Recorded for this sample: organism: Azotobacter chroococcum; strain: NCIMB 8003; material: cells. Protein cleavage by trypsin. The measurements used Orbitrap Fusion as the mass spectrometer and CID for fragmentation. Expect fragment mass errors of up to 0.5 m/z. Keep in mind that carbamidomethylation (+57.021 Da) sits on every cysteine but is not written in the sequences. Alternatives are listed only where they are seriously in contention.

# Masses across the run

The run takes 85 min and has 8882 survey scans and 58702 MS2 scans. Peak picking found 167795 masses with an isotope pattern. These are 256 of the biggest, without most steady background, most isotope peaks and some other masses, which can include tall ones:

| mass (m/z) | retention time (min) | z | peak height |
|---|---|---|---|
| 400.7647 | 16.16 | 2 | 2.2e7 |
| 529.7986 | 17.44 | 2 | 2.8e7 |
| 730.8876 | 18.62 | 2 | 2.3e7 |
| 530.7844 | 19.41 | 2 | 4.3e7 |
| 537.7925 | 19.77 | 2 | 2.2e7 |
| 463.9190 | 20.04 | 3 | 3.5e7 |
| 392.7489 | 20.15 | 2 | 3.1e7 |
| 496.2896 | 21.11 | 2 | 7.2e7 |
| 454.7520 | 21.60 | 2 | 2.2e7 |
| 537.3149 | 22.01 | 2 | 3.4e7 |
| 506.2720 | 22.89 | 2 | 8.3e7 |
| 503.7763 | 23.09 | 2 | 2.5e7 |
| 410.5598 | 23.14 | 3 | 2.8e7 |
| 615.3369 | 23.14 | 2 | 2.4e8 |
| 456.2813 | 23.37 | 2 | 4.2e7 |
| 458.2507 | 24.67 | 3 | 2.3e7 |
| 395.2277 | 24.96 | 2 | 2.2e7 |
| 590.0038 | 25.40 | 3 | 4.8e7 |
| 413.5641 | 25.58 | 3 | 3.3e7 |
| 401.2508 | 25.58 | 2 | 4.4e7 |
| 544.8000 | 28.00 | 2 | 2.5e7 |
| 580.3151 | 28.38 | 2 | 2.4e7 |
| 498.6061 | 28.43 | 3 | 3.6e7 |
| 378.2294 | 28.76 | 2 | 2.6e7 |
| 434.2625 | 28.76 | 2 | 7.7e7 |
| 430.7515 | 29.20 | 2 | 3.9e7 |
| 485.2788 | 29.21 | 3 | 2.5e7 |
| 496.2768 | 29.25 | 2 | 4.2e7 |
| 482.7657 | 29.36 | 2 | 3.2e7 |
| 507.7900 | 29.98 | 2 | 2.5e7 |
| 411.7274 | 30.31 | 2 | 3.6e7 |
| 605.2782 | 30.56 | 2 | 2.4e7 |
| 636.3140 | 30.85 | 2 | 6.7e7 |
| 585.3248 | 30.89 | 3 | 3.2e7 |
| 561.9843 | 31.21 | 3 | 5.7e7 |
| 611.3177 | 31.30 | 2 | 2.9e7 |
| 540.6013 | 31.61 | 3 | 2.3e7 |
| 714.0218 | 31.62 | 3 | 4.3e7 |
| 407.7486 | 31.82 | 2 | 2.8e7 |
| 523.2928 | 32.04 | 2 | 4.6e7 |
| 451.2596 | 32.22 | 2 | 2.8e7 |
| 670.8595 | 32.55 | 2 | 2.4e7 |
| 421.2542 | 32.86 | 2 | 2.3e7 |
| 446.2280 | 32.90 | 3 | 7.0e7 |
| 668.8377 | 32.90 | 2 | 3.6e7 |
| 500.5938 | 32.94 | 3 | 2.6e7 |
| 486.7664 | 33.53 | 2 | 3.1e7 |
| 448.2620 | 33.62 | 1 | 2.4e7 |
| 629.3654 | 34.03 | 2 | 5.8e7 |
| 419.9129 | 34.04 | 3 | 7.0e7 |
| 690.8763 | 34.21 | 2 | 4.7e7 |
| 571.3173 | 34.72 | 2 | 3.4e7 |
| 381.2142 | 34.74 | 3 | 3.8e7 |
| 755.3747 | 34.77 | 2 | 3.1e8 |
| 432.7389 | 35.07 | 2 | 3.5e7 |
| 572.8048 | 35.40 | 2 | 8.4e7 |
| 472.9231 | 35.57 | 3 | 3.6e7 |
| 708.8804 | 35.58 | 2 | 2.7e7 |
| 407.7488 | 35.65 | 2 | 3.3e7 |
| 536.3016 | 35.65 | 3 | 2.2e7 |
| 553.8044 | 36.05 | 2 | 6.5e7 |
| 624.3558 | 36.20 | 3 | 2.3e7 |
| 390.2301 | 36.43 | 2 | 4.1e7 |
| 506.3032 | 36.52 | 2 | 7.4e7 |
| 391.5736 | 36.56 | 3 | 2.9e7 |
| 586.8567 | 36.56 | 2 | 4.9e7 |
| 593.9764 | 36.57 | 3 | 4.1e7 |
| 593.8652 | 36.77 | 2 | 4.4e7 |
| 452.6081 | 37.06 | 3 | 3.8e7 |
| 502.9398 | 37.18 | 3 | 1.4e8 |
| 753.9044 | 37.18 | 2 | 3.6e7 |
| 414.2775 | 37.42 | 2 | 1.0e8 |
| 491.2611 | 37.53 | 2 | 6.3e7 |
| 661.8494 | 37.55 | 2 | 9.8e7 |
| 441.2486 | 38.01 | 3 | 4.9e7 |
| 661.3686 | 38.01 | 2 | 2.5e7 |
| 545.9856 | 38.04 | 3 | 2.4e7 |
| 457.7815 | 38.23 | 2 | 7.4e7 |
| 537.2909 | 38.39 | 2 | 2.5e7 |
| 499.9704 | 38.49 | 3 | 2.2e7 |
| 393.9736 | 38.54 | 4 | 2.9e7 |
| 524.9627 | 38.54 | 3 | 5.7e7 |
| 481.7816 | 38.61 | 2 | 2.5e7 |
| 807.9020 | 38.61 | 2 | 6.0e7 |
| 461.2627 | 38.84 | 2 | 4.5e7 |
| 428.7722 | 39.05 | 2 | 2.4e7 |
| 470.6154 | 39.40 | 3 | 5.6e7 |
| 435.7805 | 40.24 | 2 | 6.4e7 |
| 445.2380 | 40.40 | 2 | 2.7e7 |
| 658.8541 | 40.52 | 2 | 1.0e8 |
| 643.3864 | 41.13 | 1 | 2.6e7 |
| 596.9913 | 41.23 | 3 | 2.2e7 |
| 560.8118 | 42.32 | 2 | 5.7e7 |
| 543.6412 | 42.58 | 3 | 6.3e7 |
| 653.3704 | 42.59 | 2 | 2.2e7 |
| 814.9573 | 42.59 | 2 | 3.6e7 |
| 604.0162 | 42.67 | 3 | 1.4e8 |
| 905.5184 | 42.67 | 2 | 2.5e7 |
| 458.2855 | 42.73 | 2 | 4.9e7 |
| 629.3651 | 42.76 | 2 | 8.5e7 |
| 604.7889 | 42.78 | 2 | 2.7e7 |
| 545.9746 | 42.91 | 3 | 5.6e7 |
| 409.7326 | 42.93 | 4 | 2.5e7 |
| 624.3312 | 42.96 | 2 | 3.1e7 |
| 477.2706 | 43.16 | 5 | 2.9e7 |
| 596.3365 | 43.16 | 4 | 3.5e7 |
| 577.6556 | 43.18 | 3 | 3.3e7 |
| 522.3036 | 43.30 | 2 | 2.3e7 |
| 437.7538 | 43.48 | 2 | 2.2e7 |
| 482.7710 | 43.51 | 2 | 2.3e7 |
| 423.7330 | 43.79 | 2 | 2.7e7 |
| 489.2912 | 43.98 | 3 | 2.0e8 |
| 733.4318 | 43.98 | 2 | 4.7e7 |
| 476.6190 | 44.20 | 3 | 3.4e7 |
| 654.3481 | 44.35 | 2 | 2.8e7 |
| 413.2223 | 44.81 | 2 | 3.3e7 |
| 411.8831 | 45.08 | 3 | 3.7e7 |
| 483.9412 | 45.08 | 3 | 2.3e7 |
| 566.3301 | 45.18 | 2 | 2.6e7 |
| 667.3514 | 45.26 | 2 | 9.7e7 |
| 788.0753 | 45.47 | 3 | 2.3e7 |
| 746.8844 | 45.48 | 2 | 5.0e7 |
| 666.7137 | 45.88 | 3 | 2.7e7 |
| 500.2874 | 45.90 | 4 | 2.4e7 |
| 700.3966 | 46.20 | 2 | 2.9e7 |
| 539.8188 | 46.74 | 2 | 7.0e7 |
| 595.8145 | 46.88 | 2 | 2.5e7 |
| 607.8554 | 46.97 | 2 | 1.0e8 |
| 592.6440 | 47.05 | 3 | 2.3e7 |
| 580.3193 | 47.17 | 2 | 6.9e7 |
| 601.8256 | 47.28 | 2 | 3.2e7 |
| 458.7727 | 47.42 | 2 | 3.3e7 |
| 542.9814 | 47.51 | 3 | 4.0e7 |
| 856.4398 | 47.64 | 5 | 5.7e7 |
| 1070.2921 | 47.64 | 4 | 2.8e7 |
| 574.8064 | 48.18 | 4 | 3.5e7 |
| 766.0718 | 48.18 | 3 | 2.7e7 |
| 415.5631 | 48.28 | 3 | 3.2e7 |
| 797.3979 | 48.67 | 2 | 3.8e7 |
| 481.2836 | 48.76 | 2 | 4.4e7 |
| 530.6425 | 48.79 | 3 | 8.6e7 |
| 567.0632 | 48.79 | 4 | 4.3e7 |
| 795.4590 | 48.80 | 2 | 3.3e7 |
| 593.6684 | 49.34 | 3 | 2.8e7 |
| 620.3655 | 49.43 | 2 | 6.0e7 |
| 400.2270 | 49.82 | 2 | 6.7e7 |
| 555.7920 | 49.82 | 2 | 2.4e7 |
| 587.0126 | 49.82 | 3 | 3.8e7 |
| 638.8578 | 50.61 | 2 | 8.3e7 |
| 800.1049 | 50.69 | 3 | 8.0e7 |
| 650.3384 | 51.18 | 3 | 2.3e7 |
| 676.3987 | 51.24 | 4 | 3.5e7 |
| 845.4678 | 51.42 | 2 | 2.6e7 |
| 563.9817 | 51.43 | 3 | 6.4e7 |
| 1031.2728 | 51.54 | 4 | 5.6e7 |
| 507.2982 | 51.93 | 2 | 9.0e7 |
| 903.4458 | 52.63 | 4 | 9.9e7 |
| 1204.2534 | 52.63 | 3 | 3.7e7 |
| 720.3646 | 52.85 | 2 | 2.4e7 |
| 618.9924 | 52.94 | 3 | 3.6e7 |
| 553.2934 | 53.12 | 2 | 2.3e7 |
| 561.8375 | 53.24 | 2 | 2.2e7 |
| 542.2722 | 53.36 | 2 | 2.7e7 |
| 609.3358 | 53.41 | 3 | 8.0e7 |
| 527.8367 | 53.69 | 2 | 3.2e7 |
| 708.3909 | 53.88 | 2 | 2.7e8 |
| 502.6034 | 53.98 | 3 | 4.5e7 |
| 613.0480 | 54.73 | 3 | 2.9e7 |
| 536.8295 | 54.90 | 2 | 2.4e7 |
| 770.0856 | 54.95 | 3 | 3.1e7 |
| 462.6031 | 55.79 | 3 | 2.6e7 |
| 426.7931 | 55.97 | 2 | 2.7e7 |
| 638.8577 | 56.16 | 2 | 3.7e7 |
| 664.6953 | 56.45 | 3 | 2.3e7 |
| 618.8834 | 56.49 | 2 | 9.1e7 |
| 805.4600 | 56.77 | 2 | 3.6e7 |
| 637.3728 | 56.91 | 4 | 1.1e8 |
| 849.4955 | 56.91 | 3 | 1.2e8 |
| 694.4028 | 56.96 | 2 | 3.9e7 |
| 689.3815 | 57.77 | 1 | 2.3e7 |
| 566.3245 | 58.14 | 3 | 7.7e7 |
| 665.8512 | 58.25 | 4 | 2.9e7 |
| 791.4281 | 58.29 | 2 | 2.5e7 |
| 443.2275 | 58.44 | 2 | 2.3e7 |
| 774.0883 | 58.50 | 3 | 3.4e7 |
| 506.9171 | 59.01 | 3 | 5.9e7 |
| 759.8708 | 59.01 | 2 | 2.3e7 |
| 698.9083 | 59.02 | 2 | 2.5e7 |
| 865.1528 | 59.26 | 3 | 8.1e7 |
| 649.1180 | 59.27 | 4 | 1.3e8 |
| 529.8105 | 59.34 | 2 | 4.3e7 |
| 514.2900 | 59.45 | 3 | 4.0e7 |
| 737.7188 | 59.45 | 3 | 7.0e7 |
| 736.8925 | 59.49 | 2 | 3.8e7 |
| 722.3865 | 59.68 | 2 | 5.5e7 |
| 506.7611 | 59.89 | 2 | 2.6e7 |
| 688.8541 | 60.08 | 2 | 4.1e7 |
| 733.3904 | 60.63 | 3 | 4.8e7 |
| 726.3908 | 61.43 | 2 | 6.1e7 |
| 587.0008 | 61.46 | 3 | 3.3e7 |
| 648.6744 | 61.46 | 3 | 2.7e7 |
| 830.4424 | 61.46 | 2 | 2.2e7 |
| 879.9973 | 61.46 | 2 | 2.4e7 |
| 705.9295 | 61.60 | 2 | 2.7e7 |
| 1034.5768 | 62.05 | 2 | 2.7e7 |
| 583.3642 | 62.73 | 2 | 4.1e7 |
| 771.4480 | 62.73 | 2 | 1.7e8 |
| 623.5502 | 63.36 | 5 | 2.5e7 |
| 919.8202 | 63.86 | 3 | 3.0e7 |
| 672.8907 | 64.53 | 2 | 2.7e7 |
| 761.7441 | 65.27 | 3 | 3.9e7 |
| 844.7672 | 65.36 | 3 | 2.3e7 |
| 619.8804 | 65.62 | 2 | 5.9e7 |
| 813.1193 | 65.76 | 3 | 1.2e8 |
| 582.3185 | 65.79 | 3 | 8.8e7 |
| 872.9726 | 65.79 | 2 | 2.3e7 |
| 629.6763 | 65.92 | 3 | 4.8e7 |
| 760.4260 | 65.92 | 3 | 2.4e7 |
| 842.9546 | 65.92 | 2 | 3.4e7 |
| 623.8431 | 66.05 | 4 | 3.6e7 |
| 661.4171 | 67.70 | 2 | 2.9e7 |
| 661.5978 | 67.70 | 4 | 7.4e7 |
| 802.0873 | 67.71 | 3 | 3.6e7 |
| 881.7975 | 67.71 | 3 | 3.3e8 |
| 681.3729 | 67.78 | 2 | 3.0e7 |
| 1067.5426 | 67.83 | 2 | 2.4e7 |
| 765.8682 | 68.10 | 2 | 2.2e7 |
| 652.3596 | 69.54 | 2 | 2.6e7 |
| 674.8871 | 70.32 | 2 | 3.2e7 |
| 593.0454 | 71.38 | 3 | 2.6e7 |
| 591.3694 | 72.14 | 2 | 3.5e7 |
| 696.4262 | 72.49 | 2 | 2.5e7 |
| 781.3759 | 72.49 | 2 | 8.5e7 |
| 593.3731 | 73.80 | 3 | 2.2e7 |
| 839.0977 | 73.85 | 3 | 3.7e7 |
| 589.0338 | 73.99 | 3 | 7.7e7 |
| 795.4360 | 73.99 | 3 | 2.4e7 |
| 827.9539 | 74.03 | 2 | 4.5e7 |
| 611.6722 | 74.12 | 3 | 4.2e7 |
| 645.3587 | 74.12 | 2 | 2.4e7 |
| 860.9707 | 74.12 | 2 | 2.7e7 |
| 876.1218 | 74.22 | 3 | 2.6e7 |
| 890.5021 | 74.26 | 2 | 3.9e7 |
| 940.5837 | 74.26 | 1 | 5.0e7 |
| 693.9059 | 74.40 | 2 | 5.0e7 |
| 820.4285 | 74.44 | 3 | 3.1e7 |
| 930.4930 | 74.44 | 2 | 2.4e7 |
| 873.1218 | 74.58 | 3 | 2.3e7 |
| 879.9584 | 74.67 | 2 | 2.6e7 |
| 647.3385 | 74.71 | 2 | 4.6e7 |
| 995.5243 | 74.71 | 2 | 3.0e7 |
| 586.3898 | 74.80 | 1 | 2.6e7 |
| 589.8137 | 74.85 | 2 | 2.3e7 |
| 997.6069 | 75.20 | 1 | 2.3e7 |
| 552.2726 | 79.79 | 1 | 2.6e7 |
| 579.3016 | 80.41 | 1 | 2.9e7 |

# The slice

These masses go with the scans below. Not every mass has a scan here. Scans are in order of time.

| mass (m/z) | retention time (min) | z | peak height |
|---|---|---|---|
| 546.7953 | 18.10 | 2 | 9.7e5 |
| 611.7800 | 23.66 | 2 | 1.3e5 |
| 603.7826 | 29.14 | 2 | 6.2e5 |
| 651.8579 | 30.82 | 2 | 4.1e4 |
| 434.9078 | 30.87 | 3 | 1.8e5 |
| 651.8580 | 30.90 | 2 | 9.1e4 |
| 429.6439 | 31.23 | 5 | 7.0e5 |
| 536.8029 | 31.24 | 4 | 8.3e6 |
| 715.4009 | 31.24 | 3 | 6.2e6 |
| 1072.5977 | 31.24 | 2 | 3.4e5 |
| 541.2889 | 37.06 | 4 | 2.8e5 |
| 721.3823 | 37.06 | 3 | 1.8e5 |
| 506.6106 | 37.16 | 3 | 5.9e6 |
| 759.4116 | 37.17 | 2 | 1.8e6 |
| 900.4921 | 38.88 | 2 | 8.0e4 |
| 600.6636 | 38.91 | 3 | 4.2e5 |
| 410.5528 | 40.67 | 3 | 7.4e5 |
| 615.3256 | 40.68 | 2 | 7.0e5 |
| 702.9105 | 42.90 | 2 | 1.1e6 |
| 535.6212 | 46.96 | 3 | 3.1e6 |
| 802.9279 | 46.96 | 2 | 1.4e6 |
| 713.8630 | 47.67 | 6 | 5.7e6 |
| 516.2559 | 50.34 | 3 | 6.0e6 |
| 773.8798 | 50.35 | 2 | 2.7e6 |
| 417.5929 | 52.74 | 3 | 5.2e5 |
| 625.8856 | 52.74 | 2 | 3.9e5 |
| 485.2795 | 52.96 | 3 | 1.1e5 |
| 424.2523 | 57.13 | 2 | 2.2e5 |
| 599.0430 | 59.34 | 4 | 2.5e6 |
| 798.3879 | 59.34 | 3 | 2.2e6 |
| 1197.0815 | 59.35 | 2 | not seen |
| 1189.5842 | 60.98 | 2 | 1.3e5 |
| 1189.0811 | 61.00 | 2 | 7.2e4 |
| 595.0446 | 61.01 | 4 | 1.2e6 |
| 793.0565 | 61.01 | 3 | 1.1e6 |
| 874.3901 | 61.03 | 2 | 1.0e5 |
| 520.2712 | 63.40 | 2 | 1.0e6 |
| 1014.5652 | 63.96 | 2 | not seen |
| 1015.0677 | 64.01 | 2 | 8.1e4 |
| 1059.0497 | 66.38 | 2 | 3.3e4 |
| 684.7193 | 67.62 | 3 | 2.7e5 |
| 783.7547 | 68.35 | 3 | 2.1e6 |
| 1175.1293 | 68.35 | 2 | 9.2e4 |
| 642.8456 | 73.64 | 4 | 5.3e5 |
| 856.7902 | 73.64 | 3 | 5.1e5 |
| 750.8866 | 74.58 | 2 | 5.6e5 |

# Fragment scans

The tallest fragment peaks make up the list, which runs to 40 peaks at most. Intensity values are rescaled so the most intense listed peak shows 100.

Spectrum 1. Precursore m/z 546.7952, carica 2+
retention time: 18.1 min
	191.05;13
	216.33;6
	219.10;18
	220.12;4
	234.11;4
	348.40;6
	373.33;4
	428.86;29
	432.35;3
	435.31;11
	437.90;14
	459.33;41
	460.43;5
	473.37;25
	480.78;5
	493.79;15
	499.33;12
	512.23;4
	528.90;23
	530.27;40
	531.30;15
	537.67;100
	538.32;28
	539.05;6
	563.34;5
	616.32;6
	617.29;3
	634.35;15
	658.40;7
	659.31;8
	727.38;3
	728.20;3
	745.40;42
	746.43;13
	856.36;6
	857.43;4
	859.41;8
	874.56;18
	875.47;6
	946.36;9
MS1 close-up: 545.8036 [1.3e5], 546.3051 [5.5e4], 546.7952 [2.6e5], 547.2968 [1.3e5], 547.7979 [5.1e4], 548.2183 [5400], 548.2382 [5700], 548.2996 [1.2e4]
Peptide call: FAESKAPQSK (confidence 99%)
Matched peaks: [(191.05, "a2"), (219.10, "b2"), (234.11, "y2"), (373.33, "y7++"), (428.86, "y8-H2O++"), (435.31, "b4"), (437.90, "y8++"), (459.33, "y4"), (460.43, "y4 isotope"), (473.37, "y9++"), (512.23, "y5-H2O"), (530.27, "y5"), (531.30, "y5 isotope"), (537.67, "precursor-H2O++"), (563.34, "b5"), (616.32, "b6-H2O"), (634.35, "b6"), (658.40, "y6"), (727.38, "y7-H2O"), (745.40, "y7"), (746.43, "y7 isotope"), (856.36, "y8-H2O"), (859.41, "b8"), (874.56, "y8"), (875.47, "y8 isotope"), (946.36, "b9")]

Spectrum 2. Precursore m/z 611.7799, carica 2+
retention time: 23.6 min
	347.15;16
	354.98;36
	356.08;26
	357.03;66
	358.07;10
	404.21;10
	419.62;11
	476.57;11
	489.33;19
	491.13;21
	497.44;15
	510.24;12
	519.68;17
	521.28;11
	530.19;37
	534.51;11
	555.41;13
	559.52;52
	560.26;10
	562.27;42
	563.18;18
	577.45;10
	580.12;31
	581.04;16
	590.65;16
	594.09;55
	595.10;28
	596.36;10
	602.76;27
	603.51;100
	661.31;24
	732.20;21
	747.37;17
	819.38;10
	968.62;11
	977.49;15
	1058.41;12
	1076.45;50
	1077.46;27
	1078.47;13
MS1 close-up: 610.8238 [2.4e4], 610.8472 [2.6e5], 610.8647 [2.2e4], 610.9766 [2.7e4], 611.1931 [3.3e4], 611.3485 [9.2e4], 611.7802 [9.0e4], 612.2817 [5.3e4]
Peptide call: M(ox)QAEGQASGTVQ (confidence 99%)
Matched peaks: [(347.15, "b3 or y3"), (404.21, "y4"), (491.13, "y5"), (562.27, "y6"), (563.18, "y6 isotope"), (602.76, "precursor-H2O++"), (661.31, "b6"), (732.20, "b7"), (747.37, "y8"), (819.38, "b8"), (977.49, "b10"), (1058.41, "b11-H2O"), (1076.45, "b11"), (1077.46, "b11 isotope")]

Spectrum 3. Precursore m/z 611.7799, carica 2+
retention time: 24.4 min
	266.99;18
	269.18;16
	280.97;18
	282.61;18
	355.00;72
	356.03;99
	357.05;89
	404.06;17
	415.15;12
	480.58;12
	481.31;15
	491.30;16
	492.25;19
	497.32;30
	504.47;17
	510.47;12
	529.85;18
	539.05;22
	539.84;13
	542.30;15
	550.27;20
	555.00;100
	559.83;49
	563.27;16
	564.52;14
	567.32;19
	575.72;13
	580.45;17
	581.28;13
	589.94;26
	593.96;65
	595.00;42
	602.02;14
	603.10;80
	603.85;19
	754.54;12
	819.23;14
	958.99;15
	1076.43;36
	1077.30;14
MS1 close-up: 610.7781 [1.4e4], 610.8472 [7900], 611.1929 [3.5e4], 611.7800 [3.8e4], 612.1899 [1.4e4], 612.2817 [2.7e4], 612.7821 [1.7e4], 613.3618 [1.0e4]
Same precursor as scan 2. Recurring here: that scan's b8, b11, y4 and y5.
Peptide call: M(ox)QAEGQASGTVQ (confidence 90%)
Matched peaks: [(404.06, "y4"), (491.30, "y5"), (603.10, "precursor-H2O++"), (819.23, "b8"), (1076.43, "b11"), (1077.30, "b11 isotope")]

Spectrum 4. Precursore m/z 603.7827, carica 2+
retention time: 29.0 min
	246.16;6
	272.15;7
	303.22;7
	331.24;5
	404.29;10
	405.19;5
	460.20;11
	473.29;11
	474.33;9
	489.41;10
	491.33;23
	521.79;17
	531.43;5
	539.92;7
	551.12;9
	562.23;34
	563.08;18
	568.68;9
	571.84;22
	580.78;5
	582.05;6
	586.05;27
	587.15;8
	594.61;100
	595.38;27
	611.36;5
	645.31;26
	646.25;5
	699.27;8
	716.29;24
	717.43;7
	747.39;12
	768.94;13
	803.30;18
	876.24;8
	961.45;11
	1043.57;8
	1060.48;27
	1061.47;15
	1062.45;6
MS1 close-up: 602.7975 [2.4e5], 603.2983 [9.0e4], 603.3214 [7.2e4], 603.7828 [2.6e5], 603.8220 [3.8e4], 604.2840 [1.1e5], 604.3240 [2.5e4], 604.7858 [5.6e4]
Compared with scan 2, this peptide measures about 15.99 Da lighter. Recurring here: scan 2's y4, y5, y6 and y8. Moved by the same mass: scan 2's b6 to 645.31, b7 to 716.29, b8 to 803.30, b10 to 961.45, b11 to 1060.48.
Peptide call: MQAEGQASGTVQ (confidence 99%)
Matched peaks: [(246.16, "y2"), (303.22, "a3"), (331.24, "b3"), (404.29, "y4"), (460.20, "b4"), (473.29, "y5-H2O"), (491.33, "y5"), (562.23, "y6"), (594.61, "precursor-H2O++"), (645.31, "b6"), (646.25, "b6 isotope"), (699.27, "b7-NH3"), (716.29, "b7"), (717.43, "b7 isotope"), (747.39, "y8"), (803.30, "b8"), (961.45, "b10"), (1043.57, "b11-NH3"), (1060.48, "b11"), (1061.47, "b11 isotope")]

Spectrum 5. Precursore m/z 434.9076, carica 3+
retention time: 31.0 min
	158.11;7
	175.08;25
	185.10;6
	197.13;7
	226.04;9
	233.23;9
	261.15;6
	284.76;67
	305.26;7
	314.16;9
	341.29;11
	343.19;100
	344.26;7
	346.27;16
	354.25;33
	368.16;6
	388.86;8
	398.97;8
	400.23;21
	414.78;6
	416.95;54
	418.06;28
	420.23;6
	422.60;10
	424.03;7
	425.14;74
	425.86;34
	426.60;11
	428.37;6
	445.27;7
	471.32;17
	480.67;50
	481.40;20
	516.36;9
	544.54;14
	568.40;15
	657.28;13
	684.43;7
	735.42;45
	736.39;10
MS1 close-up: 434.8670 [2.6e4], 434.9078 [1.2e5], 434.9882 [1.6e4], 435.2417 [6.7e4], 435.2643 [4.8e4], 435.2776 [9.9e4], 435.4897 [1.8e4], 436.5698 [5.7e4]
Peptide call: AGAIHGDLPQPAR (confidence 99%)
Matched peaks: [(158.11, "y1-NH3"), (175.08, "y1"), (284.76, "y5++"), (341.29, "y6++"), (343.19, "y3"), (368.16, "b8++"), (398.97, "y7++"), (416.95, "b9++"), (471.32, "y4"), (480.67, "b10++"), (568.40, "y5"), (735.42, "b8"), (736.39, "b8 isotope")]

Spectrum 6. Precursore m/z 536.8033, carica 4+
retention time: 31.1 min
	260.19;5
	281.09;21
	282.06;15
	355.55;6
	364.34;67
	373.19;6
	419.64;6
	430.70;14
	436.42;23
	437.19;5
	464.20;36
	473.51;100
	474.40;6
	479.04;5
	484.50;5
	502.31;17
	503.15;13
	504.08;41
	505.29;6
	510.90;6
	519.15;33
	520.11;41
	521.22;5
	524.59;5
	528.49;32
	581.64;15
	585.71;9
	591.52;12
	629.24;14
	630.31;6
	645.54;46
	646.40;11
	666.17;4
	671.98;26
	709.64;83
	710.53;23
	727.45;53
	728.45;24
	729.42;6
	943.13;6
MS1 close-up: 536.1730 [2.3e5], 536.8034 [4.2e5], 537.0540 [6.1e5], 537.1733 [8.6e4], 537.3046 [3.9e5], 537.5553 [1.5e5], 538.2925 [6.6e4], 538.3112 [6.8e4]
Peptide call: VYKGAVHPHTAQQPQELKI (confidence 99%)
Matched peaks: [(260.19, "y2"), (364.34, "b10+++ or y6++"), (430.70, "b12+++"), (464.20, "y12+++"), (473.51, "b13+++"), (502.31, "y4"), (519.15, "b5"), (581.64, "b11++"), (591.52, "b16+++"), (629.24, "b17+++"), (645.54, "b12++"), (671.98, "b18+++"), (709.64, "b13++"), (727.45, "y6"), (728.45, "y6 isotope"), (943.13, "b17++")]

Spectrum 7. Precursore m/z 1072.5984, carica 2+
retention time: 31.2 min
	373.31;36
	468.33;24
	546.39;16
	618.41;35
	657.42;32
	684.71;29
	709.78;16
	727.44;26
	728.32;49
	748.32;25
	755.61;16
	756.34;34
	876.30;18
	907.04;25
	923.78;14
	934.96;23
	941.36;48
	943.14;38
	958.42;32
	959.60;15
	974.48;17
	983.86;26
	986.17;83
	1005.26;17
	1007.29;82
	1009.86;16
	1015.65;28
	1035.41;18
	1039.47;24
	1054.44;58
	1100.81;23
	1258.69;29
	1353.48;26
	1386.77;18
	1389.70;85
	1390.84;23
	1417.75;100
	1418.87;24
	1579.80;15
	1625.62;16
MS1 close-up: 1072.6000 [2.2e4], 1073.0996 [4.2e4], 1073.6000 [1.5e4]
Peptide call: VYKGAVHPHTAQQPQELKI (confidence 99%)
Matched peaks: [(373.31, "y3"), (618.41, "b6"), (727.44, "y6"), (941.36, "y17++"), (943.14, "b17++"), (1007.29, "b18++"), (1054.44, "y9"), (1389.70, "y12"), (1390.84, "y12 isotope"), (1417.75, "b13"), (1418.87, "b13 isotope")]

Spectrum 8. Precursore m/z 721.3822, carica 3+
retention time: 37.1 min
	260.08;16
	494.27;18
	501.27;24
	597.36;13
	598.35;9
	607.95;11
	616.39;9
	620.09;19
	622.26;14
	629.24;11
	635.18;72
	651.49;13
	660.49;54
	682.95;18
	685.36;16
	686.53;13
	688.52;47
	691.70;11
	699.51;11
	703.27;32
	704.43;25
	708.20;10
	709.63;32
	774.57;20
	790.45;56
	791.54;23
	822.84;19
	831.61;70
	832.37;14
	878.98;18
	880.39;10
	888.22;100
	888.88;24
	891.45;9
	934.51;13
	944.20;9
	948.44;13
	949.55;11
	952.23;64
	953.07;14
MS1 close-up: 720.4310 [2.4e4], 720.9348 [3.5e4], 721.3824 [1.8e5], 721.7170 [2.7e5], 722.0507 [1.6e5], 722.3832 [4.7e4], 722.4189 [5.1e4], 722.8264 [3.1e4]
Peptide call: VCKLNIDENQGTPAKYGVR (confidence 99%)
Matched peaks: [(260.08, "b2"), (494.27, "y4"), (501.27, "b4"), (597.36, "b5-H2O"), (607.95, "b10++"), (622.26, "y5"), (635.18, "y17+++"), (651.49, "y12-H2O++"), (660.49, "y12++"), (688.52, "y18+++"), (774.57, "y14++"), (790.45, "y7"), (791.54, "y7 isotope"), (831.61, "y15++"), (878.98, "y16-H2O++"), (888.22, "y16++"), (891.45, "y8"), (948.44, "y9"), (952.23, "y17++")]

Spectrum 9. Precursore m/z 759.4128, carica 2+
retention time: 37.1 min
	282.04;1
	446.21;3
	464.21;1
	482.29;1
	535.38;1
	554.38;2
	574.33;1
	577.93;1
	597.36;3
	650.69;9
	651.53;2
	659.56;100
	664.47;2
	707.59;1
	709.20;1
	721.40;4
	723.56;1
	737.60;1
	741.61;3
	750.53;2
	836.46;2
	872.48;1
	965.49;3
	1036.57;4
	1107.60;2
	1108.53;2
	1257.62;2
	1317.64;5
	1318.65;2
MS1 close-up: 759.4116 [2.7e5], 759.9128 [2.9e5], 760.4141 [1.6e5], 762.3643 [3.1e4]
Peptide call: TVPLAAEDFKGQNK (confidence 99%)
Matched peaks: [(446.21, "y4"), (482.29, "b5"), (554.38, "y10++"), (574.33, "y5"), (650.69, "y12-H2O++ or y12-NH3++"), (659.56, "y12++"), (721.40, "y6"), (750.53, "precursor-H2O++"), (836.46, "y7"), (965.49, "y8"), (1036.57, "y9"), (1107.60, "y10"), (1257.62, "b12"), (1317.64, "y12"), (1318.65, "y12 isotope")]

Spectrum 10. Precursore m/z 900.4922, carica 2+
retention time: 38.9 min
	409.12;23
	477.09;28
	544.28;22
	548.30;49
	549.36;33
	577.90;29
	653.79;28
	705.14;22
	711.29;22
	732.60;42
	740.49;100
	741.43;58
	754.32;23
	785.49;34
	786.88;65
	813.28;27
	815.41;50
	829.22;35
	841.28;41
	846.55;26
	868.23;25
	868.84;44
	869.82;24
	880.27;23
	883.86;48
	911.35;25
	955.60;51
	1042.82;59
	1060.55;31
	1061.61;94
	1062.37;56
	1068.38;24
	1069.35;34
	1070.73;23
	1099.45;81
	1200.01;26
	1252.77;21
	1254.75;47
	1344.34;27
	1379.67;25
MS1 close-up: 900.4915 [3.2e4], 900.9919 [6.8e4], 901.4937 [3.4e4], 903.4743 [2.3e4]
Peptide call: GGGPAHAAILSQPPGSVAGR (confidence 90%)
Matched peaks: [(477.09, "b6"), (548.30, "b7"), (732.60, "b9"), (740.49, "y8"), (741.43, "y8 isotope"), (815.41, "y17++"), (868.84, "y9"), (869.82, "y9 isotope"), (955.60, "y10"), (1060.55, "b12"), (1068.38, "y11"), (1252.77, "y13"), (1254.75, "b14")]

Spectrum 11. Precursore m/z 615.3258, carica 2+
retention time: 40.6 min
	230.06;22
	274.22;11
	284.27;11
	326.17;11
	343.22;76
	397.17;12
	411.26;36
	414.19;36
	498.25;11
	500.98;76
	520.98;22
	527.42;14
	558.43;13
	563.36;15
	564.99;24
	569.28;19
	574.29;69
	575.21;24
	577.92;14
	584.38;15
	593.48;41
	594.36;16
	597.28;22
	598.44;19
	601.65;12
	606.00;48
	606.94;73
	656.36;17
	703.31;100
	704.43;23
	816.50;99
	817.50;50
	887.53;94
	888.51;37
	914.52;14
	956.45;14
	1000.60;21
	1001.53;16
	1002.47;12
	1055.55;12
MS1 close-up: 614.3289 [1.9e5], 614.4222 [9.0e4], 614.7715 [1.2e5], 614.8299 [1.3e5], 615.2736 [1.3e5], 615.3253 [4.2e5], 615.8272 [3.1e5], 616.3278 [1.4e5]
Peptide call: NDLALEYHVR (confidence 99%)
Matched peaks: [(230.06, "b2"), (274.22, "y2"), (326.17, "b3-NH3"), (343.22, "b3"), (397.17, "b4-NH3"), (411.26, "y3"), (414.19, "b4"), (500.98, "y8++"), (527.42, "b5"), (558.43, "y9++"), (574.29, "y4"), (575.21, "y4 isotope"), (606.00, "precursor-H2O++"), (656.36, "b6"), (703.31, "y5"), (704.43, "y5 isotope"), (816.50, "y6"), (817.50, "y6 isotope"), (887.53, "y7"), (888.51, "y7 isotope"), (956.45, "b8"), (1000.60, "y8"), (1001.53, "y8 isotope"), (1055.55, "b9")]

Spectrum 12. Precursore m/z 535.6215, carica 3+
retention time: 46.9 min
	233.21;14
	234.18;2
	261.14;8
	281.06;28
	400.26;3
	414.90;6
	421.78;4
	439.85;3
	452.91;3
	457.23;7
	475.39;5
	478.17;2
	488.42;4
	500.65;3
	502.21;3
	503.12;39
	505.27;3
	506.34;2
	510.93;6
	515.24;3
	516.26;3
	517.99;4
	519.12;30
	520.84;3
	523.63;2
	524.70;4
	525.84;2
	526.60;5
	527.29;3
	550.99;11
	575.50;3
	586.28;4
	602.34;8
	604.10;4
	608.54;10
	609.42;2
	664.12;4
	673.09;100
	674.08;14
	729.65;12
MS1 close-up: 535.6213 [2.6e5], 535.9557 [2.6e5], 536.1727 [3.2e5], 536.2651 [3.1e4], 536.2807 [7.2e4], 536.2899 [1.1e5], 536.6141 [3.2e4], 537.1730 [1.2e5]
Peptide call: FLEDNREVAAAIEK (confidence 90%)
Matched peaks: [(233.21, "a2"), (261.14, "b2"), (502.21, "b8++"), (505.27, "b4"), (550.99, "y10++"), (602.34, "y6"), (608.54, "y11++"), (673.09, "y12++"), (729.65, "y13++")]

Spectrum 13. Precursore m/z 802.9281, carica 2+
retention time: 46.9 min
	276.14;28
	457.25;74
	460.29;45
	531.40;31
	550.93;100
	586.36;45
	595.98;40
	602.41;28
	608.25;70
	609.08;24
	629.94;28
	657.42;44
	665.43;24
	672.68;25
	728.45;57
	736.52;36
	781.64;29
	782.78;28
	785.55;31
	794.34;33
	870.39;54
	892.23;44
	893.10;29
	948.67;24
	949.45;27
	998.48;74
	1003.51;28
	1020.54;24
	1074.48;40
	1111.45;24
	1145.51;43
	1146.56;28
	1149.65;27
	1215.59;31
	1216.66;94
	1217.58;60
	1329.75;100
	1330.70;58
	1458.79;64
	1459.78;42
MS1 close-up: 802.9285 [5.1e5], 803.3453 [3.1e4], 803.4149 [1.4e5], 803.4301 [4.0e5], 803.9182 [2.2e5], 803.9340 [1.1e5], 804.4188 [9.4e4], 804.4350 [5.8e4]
Same neutral mass as scan 12, at another charge and at about the same time. Recurring here: scan 12's y6, y10++, y11++ and y12++.
Peptide call: FLEDNREVAAAIEK (confidence 99%)
Matched peaks: [(276.14, "y2"), (460.29, "y4"), (531.40, "y5"), (550.93, "y10++"), (602.41, "y6"), (608.25, "y11++"), (665.43, "b12++"), (672.68, "y12++"), (1003.51, "b8"), (1074.48, "b9"), (1145.51, "b10"), (1146.56, "b10 isotope"), (1215.59, "y11"), (1216.66, "b11"), (1217.58, "b11 isotope"), (1329.75, "b12"), (1330.70, "b12 isotope"), (1458.79, "b13"), (1459.78, "b13 isotope")]

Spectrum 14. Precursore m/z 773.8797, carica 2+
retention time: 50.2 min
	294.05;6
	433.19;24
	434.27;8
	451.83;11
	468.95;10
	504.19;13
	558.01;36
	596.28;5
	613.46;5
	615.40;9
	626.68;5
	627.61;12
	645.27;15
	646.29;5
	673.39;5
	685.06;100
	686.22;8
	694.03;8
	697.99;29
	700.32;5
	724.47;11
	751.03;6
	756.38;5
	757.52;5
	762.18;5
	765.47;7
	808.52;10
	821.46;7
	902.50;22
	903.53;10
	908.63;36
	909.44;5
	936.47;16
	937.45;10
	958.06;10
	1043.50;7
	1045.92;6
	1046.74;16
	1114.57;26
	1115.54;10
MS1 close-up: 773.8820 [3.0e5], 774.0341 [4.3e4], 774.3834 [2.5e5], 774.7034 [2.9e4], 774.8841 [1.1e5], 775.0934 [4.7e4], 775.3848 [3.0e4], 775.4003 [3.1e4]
Peptide call: FGIDPDKRNPLDC (confidence 99%)
Matched peaks: [(294.05, "y2"), (433.19, "b4"), (434.27, "b4 isotope"), (451.83, "y7++"), (504.19, "y4"), (558.01, "y9++"), (615.40, "y10++"), (627.61, "b11++"), (645.27, "b6"), (646.29, "b6 isotope"), (685.06, "b12++"), (700.32, "y12++"), (902.50, "y7"), (903.53, "y7 isotope"), (1043.50, "b9"), (1114.57, "y9"), (1115.54, "y9 isotope")]

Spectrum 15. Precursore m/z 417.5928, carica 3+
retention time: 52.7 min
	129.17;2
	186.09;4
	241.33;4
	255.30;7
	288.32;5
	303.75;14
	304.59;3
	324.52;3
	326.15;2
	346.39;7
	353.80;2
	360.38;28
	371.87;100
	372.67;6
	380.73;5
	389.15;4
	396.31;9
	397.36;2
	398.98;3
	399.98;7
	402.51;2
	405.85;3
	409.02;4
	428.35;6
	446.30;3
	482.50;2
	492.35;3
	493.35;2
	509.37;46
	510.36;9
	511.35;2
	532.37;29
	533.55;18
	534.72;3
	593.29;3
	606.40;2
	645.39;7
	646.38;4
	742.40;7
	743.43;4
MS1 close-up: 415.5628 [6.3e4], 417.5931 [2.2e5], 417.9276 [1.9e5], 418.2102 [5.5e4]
Peptide call: GKPLLPLDELR (confidence 99%)
Matched peaks: [(186.09, "b2"), (288.32, "y2"), (303.75, "b6++"), (360.38, "b7++"), (371.87, "y6++"), (396.31, "b4"), (397.36, "b4 isotope"), (428.35, "y7++"), (492.35, "b5-NH3"), (493.35, "b5-NH3 isotope"), (509.37, "b5"), (510.36, "b5 isotope"), (532.37, "y4"), (606.40, "b6"), (645.39, "y5"), (646.38, "y5 isotope"), (742.40, "y6"), (743.43, "y6 isotope")]

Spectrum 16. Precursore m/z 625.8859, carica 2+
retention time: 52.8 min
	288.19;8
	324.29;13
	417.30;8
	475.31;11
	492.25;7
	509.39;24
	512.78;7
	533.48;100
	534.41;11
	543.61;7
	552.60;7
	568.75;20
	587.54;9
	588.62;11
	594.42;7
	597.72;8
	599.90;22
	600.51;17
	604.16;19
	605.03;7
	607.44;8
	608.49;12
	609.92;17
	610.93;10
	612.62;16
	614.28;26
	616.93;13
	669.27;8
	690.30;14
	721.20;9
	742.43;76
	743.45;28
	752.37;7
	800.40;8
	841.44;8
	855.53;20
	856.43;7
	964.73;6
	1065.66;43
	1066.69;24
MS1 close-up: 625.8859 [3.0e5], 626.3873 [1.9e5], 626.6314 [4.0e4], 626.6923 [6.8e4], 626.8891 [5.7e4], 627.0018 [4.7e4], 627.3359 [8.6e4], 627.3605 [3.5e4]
The same neutral mass as scan 15, in a different charge state and at about the same time. Shared peaks include that scan's b5, y2 and y6.
Peptide call: GKPLLPLDELR (confidence 99%)
Matched peaks: [(288.19, "y2"), (417.30, "y3"), (492.25, "b5-NH3"), (509.39, "b5"), (533.48, "y9++"), (597.72, "y10++"), (616.93, "precursor-H2O++"), (742.43, "y6"), (743.45, "y6 isotope"), (855.53, "y7"), (856.43, "y7 isotope"), (1065.66, "y9"), (1066.69, "y9 isotope")]

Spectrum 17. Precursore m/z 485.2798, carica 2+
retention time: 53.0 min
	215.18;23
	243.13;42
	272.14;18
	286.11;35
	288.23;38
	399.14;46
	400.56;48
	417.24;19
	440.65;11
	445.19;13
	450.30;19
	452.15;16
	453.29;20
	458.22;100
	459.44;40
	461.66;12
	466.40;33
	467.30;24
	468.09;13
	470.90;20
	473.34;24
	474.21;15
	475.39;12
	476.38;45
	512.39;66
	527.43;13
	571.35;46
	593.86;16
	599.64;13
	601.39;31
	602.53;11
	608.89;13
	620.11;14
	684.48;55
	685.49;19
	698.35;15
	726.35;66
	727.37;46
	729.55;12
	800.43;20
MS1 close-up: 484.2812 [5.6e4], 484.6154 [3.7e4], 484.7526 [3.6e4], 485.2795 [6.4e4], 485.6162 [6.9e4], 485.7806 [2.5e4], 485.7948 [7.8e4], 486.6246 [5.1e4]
Peptide call: DGILLGEPR (confidence 65%)
Matched peaks: [(272.14, "y2"), (286.11, "b3"), (399.14, "b4 or y7++"), (458.22, "y4"), (476.38, "precursor-H2O++"), (512.39, "b5"), (571.35, "y5"), (684.48, "y6"), (685.49, "y6 isotope"), (698.35, "b7")]

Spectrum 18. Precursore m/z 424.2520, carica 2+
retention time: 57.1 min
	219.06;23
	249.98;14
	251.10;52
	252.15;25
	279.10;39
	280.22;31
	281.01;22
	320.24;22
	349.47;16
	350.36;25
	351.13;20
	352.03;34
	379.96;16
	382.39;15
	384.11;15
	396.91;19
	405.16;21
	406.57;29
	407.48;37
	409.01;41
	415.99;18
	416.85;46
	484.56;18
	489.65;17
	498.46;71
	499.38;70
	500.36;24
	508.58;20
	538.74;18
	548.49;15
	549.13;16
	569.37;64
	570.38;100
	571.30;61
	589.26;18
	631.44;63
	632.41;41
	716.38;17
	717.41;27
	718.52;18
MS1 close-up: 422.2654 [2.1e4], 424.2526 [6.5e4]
Peptide call: MFAPLLR (confidence 35%)
Matched peaks: [(249.98, "y4++"), (251.10, "a2"), (279.10, "b2"), (350.36, "b3"), (498.46, "y4"), (569.37, "y5"), (716.38, "y6")]

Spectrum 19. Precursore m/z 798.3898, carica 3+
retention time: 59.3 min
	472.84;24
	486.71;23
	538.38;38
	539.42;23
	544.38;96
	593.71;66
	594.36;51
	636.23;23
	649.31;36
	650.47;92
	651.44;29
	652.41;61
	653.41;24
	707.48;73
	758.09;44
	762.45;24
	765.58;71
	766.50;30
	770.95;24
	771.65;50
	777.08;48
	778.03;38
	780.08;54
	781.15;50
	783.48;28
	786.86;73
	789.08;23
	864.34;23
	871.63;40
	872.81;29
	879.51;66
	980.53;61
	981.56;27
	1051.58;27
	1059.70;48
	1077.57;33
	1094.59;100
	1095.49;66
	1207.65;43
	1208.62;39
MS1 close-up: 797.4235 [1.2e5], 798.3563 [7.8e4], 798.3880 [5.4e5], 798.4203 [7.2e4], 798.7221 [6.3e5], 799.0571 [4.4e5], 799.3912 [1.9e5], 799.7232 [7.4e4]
Peptide call: M(ox)KDEEWHDVINTNLNSLYR (confidence 99%)
Matched peaks: [(486.71, "b7++"), (538.38, "y4"), (544.38, "b8++"), (593.71, "b9++"), (649.31, "b5"), (650.47, "b10++"), (652.41, "y5"), (653.41, "y5 isotope"), (707.48, "b11++"), (758.09, "b12++"), (765.58, "y6"), (766.50, "y6 isotope"), (770.95, "y13-H2O++"), (780.08, "y13++"), (871.63, "b14++"), (879.51, "y7"), (980.53, "y8"), (981.56, "y8 isotope"), (1059.70, "y17++"), (1094.59, "y9"), (1095.49, "y9 isotope"), (1207.65, "y10"), (1208.62, "y10 isotope")]

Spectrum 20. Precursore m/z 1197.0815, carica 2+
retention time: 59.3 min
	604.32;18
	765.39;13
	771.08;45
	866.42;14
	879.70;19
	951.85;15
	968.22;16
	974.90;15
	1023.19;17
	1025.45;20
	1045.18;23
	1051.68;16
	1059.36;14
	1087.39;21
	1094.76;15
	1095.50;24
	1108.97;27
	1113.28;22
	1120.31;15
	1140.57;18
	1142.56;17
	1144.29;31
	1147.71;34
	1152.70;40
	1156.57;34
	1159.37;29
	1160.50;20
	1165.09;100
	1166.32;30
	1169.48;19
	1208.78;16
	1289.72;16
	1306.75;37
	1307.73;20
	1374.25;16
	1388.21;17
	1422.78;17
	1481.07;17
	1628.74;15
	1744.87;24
Same neutral mass as scan 19, in a different charge state and at about the same time. Shared peaks include scan 19's y6, y7 and y9.
Peptide call: M(ox)KDEEWHDVINTNLNSLYR (confidence 90%)
Matched peaks: [(604.32, "y10++"), (765.39, "y6"), (771.08, "y13-H2O++"), (879.70, "y7"), (1059.36, "a8"), (1087.39, "b8"), (1094.76, "y9"), (1169.48, "b9-NH3"), (1289.72, "y11-NH3"), (1306.75, "y11"), (1307.73, "y11 isotope"), (1628.74, "b13"), (1744.87, "y14")]

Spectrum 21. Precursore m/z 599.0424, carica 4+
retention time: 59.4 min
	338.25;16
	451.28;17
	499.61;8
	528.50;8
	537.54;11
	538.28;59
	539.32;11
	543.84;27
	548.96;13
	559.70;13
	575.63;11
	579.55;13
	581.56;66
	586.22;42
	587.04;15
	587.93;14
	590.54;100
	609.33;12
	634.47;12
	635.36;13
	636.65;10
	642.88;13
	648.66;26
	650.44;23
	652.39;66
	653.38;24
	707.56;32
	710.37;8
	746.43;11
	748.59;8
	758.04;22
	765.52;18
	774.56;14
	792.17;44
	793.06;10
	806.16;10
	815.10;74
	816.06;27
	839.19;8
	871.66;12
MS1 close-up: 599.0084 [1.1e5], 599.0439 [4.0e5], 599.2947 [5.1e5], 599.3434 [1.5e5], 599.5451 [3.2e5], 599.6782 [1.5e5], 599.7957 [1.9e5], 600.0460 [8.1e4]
The same neutral mass as scan 19, at another charge and at about the same time. Shared peaks include scan 19's b10++, b11++, b12++, b14++, y4, y5 and y6.
Peptide call: M(ox)KDEEWHDVINTNLNSLYR (confidence 98%)
Matched peaks: [(338.25, "y2"), (451.28, "y3"), (499.61, "b12-H2O+++"), (538.28, "y4"), (539.32, "y4 isotope"), (581.56, "b14+++"), (635.36, "y5-NH3"), (650.44, "b10++"), (652.39, "y5"), (653.38, "y5 isotope"), (707.56, "b11++"), (758.04, "b12++"), (765.52, "y6"), (815.10, "b13++"), (871.66, "b14++")]

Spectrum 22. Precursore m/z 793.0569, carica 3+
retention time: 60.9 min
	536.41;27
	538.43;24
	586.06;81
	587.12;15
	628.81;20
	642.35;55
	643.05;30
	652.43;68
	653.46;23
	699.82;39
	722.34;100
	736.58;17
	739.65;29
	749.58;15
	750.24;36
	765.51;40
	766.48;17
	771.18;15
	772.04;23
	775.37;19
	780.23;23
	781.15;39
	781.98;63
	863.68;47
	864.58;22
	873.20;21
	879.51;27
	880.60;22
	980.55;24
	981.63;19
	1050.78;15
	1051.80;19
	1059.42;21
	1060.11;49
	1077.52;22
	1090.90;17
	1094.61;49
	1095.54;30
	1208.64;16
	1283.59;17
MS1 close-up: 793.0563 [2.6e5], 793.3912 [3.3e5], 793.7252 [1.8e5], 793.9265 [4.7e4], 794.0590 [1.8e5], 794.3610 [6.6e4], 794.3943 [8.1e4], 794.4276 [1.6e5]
Against scan 21, this peptide measures about 15.99 Da lighter. Recurring here: scan 21's y4, y5 and y6. Shifted by that mass, divided by the ion's charge: that scan's b10++ to 642.35, b12++ to 750.24, b14++ to 863.68.
Peptide call: MKDEEWHDVINTNLNSLYR (confidence 99%)
Matched peaks: [(536.41, "b8++"), (538.43, "y4"), (586.06, "b9++"), (642.35, "b10++"), (652.43, "y5"), (653.46, "y5 isotope"), (750.24, "b12++"), (765.51, "y6"), (766.48, "y6 isotope"), (771.18, "y13-H2O++"), (780.23, "y13++"), (863.68, "b14++"), (873.20, "y14++"), (879.51, "y7"), (980.55, "y8"), (981.63, "y8 isotope"), (1050.78, "y17-H2O++"), (1059.42, "y17++"), (1094.61, "y9"), (1095.54, "y9 isotope"), (1283.59, "b10")]

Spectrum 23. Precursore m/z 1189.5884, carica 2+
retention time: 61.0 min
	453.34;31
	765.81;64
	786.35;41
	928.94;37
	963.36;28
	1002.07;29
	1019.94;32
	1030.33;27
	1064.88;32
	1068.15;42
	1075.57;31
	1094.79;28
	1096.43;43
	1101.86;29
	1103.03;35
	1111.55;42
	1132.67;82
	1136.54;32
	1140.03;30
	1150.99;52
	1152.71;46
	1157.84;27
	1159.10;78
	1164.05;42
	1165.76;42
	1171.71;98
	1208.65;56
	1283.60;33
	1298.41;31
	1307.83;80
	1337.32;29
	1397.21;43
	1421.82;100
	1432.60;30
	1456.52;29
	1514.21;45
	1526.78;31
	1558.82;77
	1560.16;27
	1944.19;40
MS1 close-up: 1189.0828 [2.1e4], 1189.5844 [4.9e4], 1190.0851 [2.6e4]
Peptide call: MKDEEWHDVINTNLNSLYR at M+1 (confidence 65%)
Matched peaks: [(963.36, "y8-NH3"), (1002.07, "y16++"), (1094.79, "y9"), (1101.86, "b18++"), (1283.60, "b10"), (1421.82, "y12"), (1558.82, "y13")]

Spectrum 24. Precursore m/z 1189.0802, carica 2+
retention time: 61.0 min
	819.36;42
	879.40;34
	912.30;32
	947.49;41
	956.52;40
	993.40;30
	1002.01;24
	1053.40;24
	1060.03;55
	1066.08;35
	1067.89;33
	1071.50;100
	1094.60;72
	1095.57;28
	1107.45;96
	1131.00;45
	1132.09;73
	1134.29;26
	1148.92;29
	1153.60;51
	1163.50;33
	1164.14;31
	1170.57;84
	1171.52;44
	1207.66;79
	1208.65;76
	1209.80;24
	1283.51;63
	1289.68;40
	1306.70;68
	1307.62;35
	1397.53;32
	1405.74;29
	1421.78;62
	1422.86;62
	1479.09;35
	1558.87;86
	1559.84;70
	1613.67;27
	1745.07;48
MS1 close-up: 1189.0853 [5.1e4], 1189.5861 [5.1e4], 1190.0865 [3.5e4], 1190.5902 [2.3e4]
The same neutral mass as scan 22, in a different charge state and at about the same time. Recurring here: scan 22's b10, y7 and y9.
Peptide call: MKDEEWHDVINTNLNSLYR (confidence 98%)
Matched peaks: [(819.36, "b6"), (879.40, "y7"), (956.52, "b7"), (1002.01, "y16++"), (1053.40, "b8-H2O"), (1071.50, "b8"), (1094.60, "y9"), (1095.57, "y9 isotope"), (1170.57, "b9"), (1171.52, "b9 isotope"), (1207.66, "y10"), (1283.51, "b10"), (1306.70, "y11"), (1307.62, "y11 isotope"), (1397.53, "b11"), (1421.78, "y12"), (1422.86, "y12 isotope"), (1558.87, "y13"), (1559.84, "y13 isotope"), (1745.07, "y14")]

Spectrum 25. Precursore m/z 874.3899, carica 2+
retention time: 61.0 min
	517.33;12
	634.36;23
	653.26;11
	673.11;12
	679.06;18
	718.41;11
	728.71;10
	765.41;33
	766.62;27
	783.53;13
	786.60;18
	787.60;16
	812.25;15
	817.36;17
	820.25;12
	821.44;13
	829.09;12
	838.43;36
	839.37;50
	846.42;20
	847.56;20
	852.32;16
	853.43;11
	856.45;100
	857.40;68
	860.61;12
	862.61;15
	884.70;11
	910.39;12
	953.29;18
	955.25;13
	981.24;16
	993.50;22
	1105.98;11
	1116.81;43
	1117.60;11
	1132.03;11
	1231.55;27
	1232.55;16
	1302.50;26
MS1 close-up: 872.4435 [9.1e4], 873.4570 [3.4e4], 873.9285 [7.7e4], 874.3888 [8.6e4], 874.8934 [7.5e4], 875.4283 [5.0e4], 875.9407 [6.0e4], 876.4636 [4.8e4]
Peptide call: FANLADYDGFSNEER (confidence 99%)
Matched peaks: [(517.33, "b5"), (634.36, "y5"), (765.41, "y13++"), (821.44, "y7-NH3"), (838.43, "y7"), (910.39, "b8"), (953.29, "y8"), (1116.81, "y9"), (1231.55, "y10"), (1232.55, "y10 isotope"), (1302.50, "y11")]

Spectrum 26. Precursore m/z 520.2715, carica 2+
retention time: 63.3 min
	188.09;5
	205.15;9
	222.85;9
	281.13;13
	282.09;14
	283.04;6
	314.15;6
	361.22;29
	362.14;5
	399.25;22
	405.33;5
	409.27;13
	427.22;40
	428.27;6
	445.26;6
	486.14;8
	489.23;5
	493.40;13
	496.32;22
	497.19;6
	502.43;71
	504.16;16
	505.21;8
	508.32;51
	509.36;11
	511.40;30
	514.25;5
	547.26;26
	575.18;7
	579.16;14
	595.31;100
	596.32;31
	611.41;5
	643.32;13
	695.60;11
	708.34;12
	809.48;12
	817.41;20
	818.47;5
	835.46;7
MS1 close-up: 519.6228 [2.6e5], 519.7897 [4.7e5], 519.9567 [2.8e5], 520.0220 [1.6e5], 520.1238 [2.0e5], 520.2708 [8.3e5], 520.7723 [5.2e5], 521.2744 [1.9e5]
Peptide call: ETTLSFRW (confidence 99%)
Matched peaks: [(188.09, "y1-NH3"), (205.15, "y1"), (314.15, "b3-H2O"), (361.22, "y2"), (362.14, "y2 isotope"), (405.33, "y6++"), (427.22, "b4-H2O"), (445.26, "b4"), (508.32, "y3"), (509.36, "y3 isotope"), (511.40, "precursor-H2O++"), (514.25, "b5-H2O"), (595.31, "y4"), (596.32, "y4 isotope"), (708.34, "y5"), (809.48, "y6"), (817.41, "b7-H2O"), (835.46, "b7")]

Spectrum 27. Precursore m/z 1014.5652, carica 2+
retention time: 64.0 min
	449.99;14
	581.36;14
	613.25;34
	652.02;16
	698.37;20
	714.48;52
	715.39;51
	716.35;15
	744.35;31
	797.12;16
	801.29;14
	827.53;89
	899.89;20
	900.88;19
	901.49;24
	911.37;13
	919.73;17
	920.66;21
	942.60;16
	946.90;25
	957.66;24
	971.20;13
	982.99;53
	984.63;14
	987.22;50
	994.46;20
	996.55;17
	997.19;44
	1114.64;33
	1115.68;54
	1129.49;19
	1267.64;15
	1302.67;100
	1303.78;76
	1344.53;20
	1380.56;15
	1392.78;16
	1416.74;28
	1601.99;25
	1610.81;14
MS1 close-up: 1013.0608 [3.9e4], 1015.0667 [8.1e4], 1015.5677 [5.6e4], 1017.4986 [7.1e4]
Peptide call: AELIDAISTATDLPKATAAR (confidence 90%)
Matched peaks: [(613.25, "b6"), (652.02, "y13++"), (698.37, "a7"), (714.48, "y7"), (744.35, "y15++"), (827.53, "y8"), (942.60, "y9"), (1114.64, "y11"), (1302.67, "y13"), (1303.78, "y13 isotope"), (1601.99, "y16"), (1610.81, "b16")]

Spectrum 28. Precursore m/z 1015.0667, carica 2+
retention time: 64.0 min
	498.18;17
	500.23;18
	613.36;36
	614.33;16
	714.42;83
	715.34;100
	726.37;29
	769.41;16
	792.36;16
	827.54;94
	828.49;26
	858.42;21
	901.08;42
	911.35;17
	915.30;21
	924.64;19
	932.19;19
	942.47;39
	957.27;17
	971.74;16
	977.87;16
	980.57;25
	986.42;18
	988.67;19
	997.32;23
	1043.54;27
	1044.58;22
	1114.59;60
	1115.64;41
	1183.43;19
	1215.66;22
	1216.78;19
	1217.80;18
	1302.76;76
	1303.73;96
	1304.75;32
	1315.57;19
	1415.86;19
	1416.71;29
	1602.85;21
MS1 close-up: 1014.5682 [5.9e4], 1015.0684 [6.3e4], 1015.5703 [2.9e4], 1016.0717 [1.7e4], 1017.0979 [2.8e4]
Peptide call: AELIDAISTATDLPKATAAR at M+1 (confidence 90%)
Matched peaks: [(613.36, "b6"), (614.33, "b6 isotope"), (714.42, "y7"), (726.37, "b7"), (827.54, "y8"), (828.49, "y8 isotope"), (858.42, "y17++"), (942.47, "y9"), (1043.54, "y10"), (1044.58, "y10 isotope"), (1114.59, "y11"), (1115.64, "y11 isotope"), (1215.66, "y12"), (1216.78, "y12 isotope"), (1302.76, "y13"), (1415.86, "y14")]

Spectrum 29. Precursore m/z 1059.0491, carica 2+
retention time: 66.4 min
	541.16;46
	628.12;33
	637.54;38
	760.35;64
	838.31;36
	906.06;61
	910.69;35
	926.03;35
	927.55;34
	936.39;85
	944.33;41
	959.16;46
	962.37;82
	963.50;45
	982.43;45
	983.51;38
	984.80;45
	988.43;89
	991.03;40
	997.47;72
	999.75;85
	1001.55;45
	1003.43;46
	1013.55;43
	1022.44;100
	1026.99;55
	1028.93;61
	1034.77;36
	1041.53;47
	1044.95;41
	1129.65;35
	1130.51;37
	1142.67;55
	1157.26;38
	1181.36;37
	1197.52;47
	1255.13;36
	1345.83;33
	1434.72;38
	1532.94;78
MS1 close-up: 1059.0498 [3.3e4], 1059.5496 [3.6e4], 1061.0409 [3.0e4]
Peptide call: NASVLAQAQVFDIDGTPNTR (confidence 60%)
Matched peaks: [(760.35, "y7"), (982.43, "b10"), (988.43, "y9"), (1129.65, "b11")]

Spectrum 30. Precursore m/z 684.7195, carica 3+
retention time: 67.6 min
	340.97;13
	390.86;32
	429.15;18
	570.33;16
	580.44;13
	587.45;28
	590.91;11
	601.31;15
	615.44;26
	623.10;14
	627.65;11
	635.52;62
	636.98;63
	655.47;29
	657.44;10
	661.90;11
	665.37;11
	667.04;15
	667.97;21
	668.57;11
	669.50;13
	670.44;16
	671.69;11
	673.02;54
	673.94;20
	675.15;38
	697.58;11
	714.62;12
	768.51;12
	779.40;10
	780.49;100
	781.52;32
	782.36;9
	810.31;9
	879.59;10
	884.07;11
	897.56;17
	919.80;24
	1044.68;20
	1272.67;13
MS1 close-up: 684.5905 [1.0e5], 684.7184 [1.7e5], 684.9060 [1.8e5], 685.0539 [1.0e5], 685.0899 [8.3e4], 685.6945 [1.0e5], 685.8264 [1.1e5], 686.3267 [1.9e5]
Peptide call: LGDTIDKDMIAVPIGPQLR (confidence 90%)
Matched peaks: [(390.86, "y7++"), (570.33, "y5"), (587.45, "b11++"), (615.44, "b6"), (636.98, "b12++"), (655.47, "y12++"), (665.37, "y6-H2O"), (780.49, "y7"), (781.52, "y7 isotope"), (879.59, "y8"), (884.07, "y16++"), (1272.67, "b12")]

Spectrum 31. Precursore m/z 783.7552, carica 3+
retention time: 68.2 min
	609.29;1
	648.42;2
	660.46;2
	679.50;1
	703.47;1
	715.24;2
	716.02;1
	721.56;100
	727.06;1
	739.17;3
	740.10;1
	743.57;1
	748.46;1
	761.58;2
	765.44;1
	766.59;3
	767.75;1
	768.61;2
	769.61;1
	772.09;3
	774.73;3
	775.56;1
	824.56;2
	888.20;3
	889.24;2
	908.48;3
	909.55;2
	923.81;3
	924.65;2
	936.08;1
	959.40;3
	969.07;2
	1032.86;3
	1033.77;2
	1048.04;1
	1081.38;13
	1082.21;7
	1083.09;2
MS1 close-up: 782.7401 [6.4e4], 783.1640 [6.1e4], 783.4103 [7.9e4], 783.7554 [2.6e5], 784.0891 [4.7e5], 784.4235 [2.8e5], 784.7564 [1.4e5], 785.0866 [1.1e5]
Peptide call: STPFAAQVAAERAGQAALEYGLK (confidence 99%)
Matched peaks: [(739.17, "y14++"), (774.73, "y15++"), (888.20, "y17++"), (923.81, "y18++"), (1032.86, "y20++"), (1081.38, "y21++")]

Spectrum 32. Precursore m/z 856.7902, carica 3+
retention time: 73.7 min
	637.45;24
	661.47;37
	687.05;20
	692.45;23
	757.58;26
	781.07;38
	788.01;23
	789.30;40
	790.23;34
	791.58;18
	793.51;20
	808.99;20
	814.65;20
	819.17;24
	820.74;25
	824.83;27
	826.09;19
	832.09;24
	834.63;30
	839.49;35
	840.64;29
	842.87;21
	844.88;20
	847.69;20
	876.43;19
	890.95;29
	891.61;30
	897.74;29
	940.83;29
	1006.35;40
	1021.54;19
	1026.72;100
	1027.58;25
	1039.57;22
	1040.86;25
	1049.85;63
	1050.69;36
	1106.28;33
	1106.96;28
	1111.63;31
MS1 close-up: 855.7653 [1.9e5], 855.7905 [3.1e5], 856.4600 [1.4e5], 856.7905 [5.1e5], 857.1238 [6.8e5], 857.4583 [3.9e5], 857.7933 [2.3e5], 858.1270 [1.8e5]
Peptide call: NDKLSMVSGGLDQLAHIQPLFER (confidence 99%)
Matched peaks: [(661.47, "y5"), (789.30, "y6"), (819.17, "y14++"), (847.69, "y15++"), (890.95, "y16++ or b17++"), (940.83, "y17++"), (1006.35, "y18++"), (1021.54, "y8-H2O"), (1039.57, "y8"), (1049.85, "y19++"), (1106.28, "y20++")]

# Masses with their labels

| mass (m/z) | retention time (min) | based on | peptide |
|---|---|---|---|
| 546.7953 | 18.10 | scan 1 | FAESKAPQSK |
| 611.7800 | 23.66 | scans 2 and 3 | M(ox)QAEGQASGTVQ |
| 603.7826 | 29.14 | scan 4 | MQAEGQASGTVQ |
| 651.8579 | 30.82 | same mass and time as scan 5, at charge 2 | AGAIHGDLPQPAR |
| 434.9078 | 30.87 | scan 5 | AGAIHGDLPQPAR |
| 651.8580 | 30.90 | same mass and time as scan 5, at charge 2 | AGAIHGDLPQPAR |
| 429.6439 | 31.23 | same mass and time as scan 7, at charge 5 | VYKGAVHPHTAQQPQELKI |
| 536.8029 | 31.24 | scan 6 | VYKGAVHPHTAQQPQELKI |
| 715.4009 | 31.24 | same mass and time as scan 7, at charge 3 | VYKGAVHPHTAQQPQELKI |
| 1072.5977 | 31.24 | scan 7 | VYKGAVHPHTAQQPQELKI |
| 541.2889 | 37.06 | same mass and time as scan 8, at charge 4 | VCKLNIDENQGTPAKYGVR |
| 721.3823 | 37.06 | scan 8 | VCKLNIDENQGTPAKYGVR |
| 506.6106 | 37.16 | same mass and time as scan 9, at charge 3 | TVPLAAEDFKGQNK |
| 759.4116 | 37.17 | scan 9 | TVPLAAEDFKGQNK |
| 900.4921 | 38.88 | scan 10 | GGGPAHAAILSQPPGSVAGR |
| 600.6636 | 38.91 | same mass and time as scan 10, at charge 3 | GGGPAHAAILSQPPGSVAGR |
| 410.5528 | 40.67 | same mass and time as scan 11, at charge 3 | NDLALEYHVR |
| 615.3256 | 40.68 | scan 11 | NDLALEYHVR |
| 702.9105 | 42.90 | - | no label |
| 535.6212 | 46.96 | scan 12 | FLEDNREVAAAIEK |
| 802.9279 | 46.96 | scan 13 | FLEDNREVAAAIEK |
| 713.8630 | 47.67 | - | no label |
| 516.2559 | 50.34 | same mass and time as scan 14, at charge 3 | FGIDPDKRNPLDC |
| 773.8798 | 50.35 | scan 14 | FGIDPDKRNPLDC |
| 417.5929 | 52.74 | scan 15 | GKPLLPLDELR |
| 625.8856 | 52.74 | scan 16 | GKPLLPLDELR |
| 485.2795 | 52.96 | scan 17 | DGILLGEPR (uncertain) |
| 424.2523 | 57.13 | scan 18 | MFAPLLR (only a guess) |
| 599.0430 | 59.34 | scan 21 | M(ox)KDEEWHDVINTNLNSLYR |
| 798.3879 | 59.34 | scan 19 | M(ox)KDEEWHDVINTNLNSLYR |
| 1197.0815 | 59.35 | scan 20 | M(ox)KDEEWHDVINTNLNSLYR |
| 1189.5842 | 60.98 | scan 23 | MKDEEWHDVINTNLNSLYR at M+1 (uncertain) |
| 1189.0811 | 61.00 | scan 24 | MKDEEWHDVINTNLNSLYR |
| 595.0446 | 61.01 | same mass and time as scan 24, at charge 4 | MKDEEWHDVINTNLNSLYR |
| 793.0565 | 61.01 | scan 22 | MKDEEWHDVINTNLNSLYR |
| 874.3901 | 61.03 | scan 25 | FANLADYDGFSNEER |
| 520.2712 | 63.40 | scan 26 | ETTLSFRW |
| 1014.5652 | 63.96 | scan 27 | AELIDAISTATDLPKATAAR |
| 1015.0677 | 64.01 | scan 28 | AELIDAISTATDLPKATAAR at M+1 |
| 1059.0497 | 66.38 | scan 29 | NASVLAQAQVFDIDGTPNTR (uncertain) |
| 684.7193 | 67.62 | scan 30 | LGDTIDKDMIAVPIGPQLR |
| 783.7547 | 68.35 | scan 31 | STPFAAQVAAERAGQAALEYGLK |
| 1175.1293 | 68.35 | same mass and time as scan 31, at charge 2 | STPFAAQVAAERAGQAALEYGLK |
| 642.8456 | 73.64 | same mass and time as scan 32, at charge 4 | NDKLSMVSGGLDQLAHIQPLFER |
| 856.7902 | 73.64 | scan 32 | NDKLSMVSGGLDQLAHIQPLFER |
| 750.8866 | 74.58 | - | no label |